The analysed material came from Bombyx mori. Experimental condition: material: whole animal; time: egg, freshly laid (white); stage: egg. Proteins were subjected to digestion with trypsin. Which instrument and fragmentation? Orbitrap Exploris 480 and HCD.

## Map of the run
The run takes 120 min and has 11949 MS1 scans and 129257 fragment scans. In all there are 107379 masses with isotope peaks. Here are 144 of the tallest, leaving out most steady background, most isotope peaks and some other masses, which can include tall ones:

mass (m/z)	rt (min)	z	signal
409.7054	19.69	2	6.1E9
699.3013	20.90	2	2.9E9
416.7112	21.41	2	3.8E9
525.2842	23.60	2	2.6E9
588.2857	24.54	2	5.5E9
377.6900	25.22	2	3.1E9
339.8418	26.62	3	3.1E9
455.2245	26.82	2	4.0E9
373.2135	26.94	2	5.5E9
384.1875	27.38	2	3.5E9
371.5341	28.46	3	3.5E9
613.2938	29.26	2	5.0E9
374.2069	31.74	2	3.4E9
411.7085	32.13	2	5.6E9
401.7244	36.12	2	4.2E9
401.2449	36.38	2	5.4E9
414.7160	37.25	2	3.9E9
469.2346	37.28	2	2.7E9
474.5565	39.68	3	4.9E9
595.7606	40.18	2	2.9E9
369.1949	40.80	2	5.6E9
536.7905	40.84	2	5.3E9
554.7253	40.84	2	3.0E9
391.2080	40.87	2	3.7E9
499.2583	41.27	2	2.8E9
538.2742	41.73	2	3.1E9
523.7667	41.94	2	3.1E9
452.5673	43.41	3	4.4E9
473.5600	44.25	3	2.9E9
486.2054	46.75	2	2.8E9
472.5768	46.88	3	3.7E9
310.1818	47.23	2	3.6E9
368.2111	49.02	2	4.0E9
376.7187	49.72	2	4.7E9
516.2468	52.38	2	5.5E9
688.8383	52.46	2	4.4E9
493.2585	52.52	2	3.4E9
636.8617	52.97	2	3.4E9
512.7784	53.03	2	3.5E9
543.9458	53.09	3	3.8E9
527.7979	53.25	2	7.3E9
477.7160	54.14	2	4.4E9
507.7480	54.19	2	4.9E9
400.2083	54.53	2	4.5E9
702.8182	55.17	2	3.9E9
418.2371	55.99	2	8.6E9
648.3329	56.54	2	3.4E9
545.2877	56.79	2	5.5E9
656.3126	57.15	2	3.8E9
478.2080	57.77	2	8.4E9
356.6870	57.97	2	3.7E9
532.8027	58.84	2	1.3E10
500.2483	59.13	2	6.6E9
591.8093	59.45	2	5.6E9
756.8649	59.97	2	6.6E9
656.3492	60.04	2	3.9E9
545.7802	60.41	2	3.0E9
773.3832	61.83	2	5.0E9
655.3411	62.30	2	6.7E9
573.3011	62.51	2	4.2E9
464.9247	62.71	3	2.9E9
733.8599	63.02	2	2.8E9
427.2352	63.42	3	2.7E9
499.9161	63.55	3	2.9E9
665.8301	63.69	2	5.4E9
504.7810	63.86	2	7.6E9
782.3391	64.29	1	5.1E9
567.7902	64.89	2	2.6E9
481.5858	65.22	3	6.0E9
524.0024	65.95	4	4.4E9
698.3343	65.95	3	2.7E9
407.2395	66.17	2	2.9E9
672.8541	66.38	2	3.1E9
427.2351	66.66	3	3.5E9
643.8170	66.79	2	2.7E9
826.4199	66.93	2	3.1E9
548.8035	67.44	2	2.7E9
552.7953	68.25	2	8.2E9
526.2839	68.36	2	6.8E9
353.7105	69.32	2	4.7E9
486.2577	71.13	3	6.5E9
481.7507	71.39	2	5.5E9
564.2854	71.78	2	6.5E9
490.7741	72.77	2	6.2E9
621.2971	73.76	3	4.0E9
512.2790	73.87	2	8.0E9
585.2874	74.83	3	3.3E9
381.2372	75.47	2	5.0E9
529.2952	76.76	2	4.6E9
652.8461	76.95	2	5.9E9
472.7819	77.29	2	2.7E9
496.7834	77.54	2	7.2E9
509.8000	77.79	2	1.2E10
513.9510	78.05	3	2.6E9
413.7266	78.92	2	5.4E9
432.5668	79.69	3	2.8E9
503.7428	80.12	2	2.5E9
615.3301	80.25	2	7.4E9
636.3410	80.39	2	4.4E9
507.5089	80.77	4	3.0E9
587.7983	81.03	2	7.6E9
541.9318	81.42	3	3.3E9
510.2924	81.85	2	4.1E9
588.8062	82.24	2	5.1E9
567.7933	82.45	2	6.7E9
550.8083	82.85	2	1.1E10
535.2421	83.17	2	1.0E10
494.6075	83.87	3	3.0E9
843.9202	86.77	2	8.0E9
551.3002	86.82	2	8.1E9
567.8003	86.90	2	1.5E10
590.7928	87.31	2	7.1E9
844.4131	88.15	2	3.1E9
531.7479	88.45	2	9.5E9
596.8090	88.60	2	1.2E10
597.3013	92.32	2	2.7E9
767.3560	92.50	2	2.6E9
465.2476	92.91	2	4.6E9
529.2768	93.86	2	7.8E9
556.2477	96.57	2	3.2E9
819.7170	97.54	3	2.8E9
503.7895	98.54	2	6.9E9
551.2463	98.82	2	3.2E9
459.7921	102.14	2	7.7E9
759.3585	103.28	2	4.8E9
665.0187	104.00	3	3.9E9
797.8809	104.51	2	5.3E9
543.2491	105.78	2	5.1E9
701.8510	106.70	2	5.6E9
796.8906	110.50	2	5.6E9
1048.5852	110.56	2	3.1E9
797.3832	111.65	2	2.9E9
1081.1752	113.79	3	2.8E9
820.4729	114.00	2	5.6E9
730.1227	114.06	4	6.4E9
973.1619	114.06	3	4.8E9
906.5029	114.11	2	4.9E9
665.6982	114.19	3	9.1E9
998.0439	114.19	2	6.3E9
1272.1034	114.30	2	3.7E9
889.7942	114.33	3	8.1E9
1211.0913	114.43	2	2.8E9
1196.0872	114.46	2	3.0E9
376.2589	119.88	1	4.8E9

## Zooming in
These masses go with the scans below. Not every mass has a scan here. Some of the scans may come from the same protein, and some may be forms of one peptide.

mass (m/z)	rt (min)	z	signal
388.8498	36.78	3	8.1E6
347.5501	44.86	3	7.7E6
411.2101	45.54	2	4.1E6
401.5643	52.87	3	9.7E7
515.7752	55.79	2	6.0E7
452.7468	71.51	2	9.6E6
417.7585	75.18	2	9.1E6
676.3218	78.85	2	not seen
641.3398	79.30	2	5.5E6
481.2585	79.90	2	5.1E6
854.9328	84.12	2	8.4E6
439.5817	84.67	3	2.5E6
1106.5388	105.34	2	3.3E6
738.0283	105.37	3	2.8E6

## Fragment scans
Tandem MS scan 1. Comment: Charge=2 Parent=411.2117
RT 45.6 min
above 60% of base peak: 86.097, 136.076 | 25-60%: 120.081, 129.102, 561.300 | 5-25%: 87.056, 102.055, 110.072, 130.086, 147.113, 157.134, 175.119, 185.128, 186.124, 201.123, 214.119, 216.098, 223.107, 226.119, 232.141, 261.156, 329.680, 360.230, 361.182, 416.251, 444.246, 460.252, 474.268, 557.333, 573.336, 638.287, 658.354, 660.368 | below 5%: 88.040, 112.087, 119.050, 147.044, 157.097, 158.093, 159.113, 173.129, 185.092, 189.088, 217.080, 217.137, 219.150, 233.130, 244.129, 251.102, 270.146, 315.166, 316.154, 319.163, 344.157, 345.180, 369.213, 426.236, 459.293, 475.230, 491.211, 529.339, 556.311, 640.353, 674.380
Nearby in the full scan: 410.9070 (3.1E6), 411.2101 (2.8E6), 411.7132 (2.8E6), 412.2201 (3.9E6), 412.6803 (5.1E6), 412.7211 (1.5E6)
Matched peaks: immonium L/I (86.097), immonium E (102.055), immonium R-NH3 (112.087), immonium Y (136.076), PS-CO internal (157.097), y1-NH3 (158.093), SL-CO internal (173.129), y1 (175.119), PS internal (185.092), SL internal (201.123), y2 (232.141), a2 (233.130), y6++ (329.680), y3-NH3 (344.157), y3 (361.182), y4 (474.268), y5 (561.300), y6 (658.354)
Sequence: YPSLEGR, probability 99%
From: Protein 5NUC (A0A8R2HQZ0)
Likely also present: KSEVITNVVNK [z=3] - y1 (147.113), y2 (261.156), b3 (345.180), b4 (444.246), y4 (459.293), b5 (557.333), y5 (573.336), y6 (674.380)

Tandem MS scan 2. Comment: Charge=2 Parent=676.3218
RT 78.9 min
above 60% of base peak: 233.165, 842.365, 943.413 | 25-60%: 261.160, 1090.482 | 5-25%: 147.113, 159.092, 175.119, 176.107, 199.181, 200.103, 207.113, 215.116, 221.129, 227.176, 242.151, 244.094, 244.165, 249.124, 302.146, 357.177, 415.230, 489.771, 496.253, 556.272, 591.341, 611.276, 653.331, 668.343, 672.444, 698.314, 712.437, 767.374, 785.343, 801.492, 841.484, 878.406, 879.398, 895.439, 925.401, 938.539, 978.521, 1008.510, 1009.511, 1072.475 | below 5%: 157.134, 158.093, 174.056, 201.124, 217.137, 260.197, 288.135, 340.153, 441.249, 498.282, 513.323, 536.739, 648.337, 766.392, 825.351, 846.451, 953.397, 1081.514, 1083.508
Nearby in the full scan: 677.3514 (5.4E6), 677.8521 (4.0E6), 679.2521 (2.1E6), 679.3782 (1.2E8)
Matched peaks: y1-NH3 (158.093), y1 (175.119), FT-CO internal (221.129), a2 (233.165), FT internal (249.124), b2 (261.160), y4 (496.253), y10-H2O++ (536.739), y5 (611.276), b6 (653.331), y6 (698.314), y7 (785.343), y8 (842.365), y9-H2O (925.401), y9 (943.413), y10-H2O (1072.475), y10 (1090.482)
Sequence: FLFTGSSDSYAR isolated at M+1, probability 99%
From: Target of rapamycin complex subunit lst8 (A0A8R2C904)

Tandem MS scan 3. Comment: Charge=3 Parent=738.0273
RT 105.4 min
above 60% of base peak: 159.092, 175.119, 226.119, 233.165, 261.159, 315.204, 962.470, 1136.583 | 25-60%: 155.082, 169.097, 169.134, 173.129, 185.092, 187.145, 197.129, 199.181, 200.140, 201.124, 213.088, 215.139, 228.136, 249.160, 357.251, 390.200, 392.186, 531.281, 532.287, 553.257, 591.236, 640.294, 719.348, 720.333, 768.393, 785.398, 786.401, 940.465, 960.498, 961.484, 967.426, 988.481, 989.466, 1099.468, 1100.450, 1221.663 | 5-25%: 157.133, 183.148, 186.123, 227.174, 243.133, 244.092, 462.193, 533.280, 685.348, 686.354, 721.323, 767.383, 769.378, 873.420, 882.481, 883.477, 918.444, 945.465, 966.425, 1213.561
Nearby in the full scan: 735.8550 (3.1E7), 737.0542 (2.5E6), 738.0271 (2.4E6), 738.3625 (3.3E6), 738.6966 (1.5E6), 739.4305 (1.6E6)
Matched peaks: a2 (249.160), b3 (392.186), y14++ (767.383), y8 (940.465), y10 (1136.583)
Sequence: LYDLSSANPDPVTTFEDISK, probability 60%
From: Target of rapamycin complex subunit lst8 (A0A8R2C904), if the peptide is right

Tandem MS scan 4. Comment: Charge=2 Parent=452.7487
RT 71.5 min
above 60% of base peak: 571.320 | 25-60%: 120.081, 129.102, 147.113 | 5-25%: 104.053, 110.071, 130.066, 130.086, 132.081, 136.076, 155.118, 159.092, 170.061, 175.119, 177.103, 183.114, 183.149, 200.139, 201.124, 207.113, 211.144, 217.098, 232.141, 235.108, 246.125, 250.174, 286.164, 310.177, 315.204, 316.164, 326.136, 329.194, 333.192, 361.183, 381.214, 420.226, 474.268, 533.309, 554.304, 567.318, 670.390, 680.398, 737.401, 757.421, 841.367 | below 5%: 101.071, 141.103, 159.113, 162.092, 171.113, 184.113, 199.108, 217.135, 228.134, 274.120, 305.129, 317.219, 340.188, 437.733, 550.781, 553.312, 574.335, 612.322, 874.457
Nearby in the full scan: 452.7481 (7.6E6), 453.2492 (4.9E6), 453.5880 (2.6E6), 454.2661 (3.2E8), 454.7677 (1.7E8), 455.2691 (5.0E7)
Matched peaks: immonium F (120.081), y1 (175.119), PL-CO internal (183.149), a2 (207.113), PL internal (211.144), b2-H2O (217.098), y2 (232.141), b2 (235.108), y5++ (286.164), b3-H2O (316.164), PLE internal (340.188), y3 (361.183), y4 (474.268), y5-H2O (553.312), y5 (571.320), y6 (670.390), y7 (757.421)
Sequence: FSVPLEGR, probability 99%
From: Protein 5NUC (A0A8R2HQZ0)

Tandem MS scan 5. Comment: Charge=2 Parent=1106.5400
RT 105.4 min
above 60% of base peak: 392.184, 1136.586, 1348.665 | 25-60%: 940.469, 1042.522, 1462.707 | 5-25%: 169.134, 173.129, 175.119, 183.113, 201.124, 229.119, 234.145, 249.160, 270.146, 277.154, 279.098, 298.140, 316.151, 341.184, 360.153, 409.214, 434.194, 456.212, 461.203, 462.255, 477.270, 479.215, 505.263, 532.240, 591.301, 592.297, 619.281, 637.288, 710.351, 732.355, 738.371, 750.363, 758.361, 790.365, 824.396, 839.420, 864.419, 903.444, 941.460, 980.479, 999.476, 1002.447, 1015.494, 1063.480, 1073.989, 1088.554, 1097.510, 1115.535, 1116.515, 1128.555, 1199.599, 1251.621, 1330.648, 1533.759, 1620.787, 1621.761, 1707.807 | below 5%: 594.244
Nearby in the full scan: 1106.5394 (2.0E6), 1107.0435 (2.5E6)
Matched peaks: LS-CO internal (173.129), LS-H2O internal (183.113), LS internal (201.124), DL internal (229.119), y2 (234.145), a2 (249.160), b2 (277.154), YD internal (279.098), DLS-H2O internal (298.140), DLS internal (316.151), SSAN internal (360.153), b3 (392.184), y4 (462.255), a4 (477.270), YDLS internal (479.215), b4 (505.263), y5 (591.301), b5 (592.297), b7-H2O (732.355), y6 (738.371), b7 (750.363), y14-H2O++ (758.361), y7 (839.420), b8 (864.419), y8 (940.469), precursor-H2O++ (1097.510), y10 (1136.586), y11 (1251.621), y12-H2O (1330.648), y12 (1348.665), y13 (1462.707), y14 (1533.759), y15 (1620.787), b15 (1621.761), y16 (1707.807)
Sequence: LYDLSSANPDPVTTFEDISK, probability 99%
From: Target of rapamycin complex subunit lst8 (A0A8R2C904)

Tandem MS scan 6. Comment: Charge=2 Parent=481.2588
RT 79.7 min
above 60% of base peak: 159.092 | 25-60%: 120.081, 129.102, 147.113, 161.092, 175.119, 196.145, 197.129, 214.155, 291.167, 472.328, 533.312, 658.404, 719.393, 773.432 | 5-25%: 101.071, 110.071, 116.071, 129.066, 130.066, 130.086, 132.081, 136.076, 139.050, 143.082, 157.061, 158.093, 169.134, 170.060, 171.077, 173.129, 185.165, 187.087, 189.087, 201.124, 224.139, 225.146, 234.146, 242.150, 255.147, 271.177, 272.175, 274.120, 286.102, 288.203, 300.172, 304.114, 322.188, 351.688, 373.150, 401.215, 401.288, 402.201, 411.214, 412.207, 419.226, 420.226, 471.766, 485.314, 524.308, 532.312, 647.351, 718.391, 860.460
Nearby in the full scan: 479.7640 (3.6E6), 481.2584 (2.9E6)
Matched peaks: y1-NH3 (158.093), immonium W (159.092), a2 (161.092), b2-H2O (171.077), y1 (175.119), b2 (189.087), y2-NH3 (271.177), b3-H2O (286.102), y2 (288.203), b3 (304.114), DWA internal (373.150), y3 (401.288), y4 (472.328), y5 (658.404), y6 (773.432), y7 (860.460)
Sequence: TSDWALLR, probability 99%
From: Target of rapamycin complex subunit lst8 (A0A8R2C904)

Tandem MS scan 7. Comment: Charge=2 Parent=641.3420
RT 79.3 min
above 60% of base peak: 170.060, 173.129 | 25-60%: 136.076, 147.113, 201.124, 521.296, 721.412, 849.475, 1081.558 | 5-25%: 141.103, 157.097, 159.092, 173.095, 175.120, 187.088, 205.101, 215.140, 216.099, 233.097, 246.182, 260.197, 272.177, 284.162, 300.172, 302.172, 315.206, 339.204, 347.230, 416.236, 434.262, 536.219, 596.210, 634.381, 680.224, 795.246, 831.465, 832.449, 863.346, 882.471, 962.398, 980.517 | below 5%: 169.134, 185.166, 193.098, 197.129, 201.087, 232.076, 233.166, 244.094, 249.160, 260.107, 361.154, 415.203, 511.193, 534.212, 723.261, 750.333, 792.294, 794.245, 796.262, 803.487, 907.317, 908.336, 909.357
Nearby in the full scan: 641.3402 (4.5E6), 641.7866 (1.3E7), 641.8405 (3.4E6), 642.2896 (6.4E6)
Matched peaks: y1 (147.113), a2 (173.129), LT-H2O internal (197.129), b2 (201.124), TM-CO internal (205.101), LT internal (215.140), QS internal (216.099), TM internal (233.097), MQ internal (260.107), y2 (260.197), b3-H2O (284.162), b3 (302.172), y3 (347.230), TMQ internal (361.154), b4-H2O (415.203), y8-H2O++ (416.236), y4 (434.262), y5 (521.296), y6 (634.381), y7 (721.412), y8-H2O (831.465), y8-NH3 (832.449), y8 (849.475), y9 (980.517), y10 (1081.558)
Sequence: SLTMQSISSSLK, probability 99%
From: Transmembrane protein 184B (A0A8R1WL24)

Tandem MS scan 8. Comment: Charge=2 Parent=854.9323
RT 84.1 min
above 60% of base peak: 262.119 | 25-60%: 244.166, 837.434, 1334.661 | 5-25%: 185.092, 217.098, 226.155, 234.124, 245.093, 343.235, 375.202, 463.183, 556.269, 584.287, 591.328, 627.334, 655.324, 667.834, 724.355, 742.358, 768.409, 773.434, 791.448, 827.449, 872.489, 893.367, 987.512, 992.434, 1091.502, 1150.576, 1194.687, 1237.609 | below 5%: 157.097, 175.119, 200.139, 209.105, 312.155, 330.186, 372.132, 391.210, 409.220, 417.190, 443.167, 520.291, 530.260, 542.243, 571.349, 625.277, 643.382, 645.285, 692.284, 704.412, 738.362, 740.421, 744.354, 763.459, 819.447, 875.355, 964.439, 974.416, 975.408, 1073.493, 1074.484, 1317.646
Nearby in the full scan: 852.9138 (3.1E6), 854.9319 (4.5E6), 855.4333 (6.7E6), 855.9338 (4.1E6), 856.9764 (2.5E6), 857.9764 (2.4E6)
Matched peaks: PS-CO internal (157.097), PS internal (185.092), y2-H2O (226.155), a2 (234.124), y2 (244.166), b2-NH3 (245.093), b2 (262.119), y3 (343.235), b3 (375.202), PSYD internal (463.183), y6 (643.382), y12++ (667.834), y8 (872.489), y9 (987.512), y10 (1150.576), y11 (1237.609), y12-NH3 (1317.646), y12 (1334.661)
Sequence: FNIPSYDTQSNVVPK, probability 99%
From: Arylphorin (733005, Q1HPP4)

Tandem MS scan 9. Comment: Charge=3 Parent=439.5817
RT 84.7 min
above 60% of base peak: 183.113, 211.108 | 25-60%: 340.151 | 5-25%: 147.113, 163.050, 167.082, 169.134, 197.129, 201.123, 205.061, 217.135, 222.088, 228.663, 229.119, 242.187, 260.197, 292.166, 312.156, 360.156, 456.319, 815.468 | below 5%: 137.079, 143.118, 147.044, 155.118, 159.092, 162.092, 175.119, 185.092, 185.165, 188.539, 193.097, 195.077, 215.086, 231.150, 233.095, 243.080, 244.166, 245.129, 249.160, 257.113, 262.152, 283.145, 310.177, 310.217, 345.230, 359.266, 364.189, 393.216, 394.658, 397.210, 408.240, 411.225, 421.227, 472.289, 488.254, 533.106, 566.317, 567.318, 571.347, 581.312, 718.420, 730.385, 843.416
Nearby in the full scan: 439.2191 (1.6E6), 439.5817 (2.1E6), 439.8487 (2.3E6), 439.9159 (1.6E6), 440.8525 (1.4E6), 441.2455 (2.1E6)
Matched peaks: y1 (147.113), y4++ (228.663), a2 (233.095), y2-H2O (242.187), b2-H2O (243.080), y2 (260.197), y3 (359.266), y7++ (408.240), y4 (456.319), y8++ (472.289), y5 (571.347), b5-H2O (581.312), y6 (718.420), y7 (815.468), b7-H2O (843.416)
Sequence: EMLKPFDPVLK, probability 99%
From: Transmembrane protein 184B (A0A8R1WL24)

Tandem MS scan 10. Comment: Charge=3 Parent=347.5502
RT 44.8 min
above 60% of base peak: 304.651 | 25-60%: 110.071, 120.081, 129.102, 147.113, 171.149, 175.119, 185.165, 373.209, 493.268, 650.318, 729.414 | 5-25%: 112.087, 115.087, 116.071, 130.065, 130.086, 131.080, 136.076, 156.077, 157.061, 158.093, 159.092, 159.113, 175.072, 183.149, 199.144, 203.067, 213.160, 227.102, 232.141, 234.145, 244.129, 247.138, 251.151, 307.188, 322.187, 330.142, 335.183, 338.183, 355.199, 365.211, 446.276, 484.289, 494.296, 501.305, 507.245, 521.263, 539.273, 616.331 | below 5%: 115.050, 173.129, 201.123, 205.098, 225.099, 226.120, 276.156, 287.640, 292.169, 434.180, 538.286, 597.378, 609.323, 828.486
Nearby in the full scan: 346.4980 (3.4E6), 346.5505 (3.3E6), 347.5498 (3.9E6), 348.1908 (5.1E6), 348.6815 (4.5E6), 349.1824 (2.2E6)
Matched peaks: y1-H2O (129.102), y1-NH3 (130.086), y1 (147.113), a2 (185.165), b2 (213.160), y2 (276.156), y3-H2O (355.199), y6++ (365.211), y3 (373.209), y4 (501.305), y5 (616.331), y6 (729.414), y7 (828.486)
Sequence: IVVLDKPEK, probability 99%
From: Protein 5NUC (A0A8R2HQZ0)

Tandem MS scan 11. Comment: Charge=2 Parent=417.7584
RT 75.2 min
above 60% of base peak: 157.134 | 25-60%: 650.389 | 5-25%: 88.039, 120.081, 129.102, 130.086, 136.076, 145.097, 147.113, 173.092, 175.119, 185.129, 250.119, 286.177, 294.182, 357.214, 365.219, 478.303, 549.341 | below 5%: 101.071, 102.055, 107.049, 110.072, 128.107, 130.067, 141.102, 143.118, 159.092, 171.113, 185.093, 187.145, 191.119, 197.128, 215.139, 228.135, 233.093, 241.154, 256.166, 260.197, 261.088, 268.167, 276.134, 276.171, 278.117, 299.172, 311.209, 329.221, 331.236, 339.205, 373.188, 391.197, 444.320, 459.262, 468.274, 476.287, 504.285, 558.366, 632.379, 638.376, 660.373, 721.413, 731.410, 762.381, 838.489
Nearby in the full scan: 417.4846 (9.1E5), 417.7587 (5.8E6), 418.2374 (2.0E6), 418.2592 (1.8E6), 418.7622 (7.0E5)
Matched peaks: immonium F (120.081), y1-H2O (129.102), y1-NH3 (130.086), TA-CO internal (145.097), y1 (147.113), a2 (157.134), TA internal (173.092), b2 (185.129), IT-CO internal (187.145), IT-H2O internal (197.128), IT internal (215.139), ALA internal (256.166), b3-H2O (268.167), y2-H2O (276.171), b3 (286.177), y2 (294.182), a4 (329.221), b4-H2O (339.205), b4 (357.214), y3 (365.219), y4 (478.303), y5 (549.341), y6-H2O (632.379), y6 (650.389)
Sequence: AITALAFK, probability 99%
From: Target of rapamycin complex subunit lst8 (A0A8R2C904)

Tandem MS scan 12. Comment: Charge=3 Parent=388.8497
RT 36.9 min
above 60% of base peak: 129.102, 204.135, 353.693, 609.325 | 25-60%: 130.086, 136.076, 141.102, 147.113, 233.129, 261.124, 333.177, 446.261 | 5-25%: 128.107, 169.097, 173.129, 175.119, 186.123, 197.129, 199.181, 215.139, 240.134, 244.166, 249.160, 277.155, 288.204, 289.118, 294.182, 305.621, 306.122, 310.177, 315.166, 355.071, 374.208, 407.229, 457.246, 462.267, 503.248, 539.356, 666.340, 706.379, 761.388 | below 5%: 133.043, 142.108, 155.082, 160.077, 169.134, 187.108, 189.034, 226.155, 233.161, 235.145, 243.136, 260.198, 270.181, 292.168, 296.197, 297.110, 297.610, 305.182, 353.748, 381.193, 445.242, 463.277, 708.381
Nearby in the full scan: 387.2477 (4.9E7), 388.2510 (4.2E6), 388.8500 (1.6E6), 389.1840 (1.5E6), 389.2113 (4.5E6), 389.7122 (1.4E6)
Matched peaks: none
Sequence: unknown

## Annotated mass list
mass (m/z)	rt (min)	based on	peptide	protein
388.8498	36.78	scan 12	unknown	-
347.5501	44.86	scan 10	IVVLDKPEK	Protein 5NUC (A0A8R2HQZ0)
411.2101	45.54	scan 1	YPSLEGR	Protein 5NUC (A0A8R2HQZ0)
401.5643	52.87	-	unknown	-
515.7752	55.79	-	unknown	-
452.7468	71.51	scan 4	FSVPLEGR	Protein 5NUC (A0A8R2HQZ0)
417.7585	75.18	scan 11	AITALAFK	Target of rapamycin complex subunit lst8 (A0A8R2C904)
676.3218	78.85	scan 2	FLFTGSSDSYAR isolated at M+1	Target of rapamycin complex subunit lst8 (A0A8R2C904)
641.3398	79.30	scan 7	SLTMQSISSSLK	Transmembrane protein 184B (A0A8R1WL24)
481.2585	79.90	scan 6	TSDWALLR	Target of rapamycin complex subunit lst8 (A0A8R2C904)
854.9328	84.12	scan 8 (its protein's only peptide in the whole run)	FNIPSYDTQSNVVPK	Arylphorin (Q1HPP4) (rests on one peptide)
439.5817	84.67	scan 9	EMLKPFDPVLK	Transmembrane protein 184B (A0A8R1WL24)
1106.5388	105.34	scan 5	LYDLSSANPDPVTTFEDISK	Target of rapamycin complex subunit lst8 (A0A8R2C904)
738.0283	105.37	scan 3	LYDLSSANPDPVTTFEDISK (uncertain)	Target of rapamycin complex subunit lst8 (A0A8R2C904), if the peptide is right

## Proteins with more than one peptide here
- Scans 1, 4 and 10: 3 peptides of Protein 5NUC (A0A8R2HQZ0). These scans cover residues 355-362, 444-450 and 616-624 of its 650 residues.
- Scans 2, 5, 6 and 11: 4 peptides of Target of rapamycin complex subunit lst8 (A0A8R2C904). These scans cover residues 84-103, 263-270, 291-302 and 321-328 of its 332 residues. Scan 3 may belong here too.
- Scans 7 and 9: 2 peptides of Transmembrane protein 184B (A0A8R1WL24). These scans cover residues 228-238 and 320-331 of its 409 residues.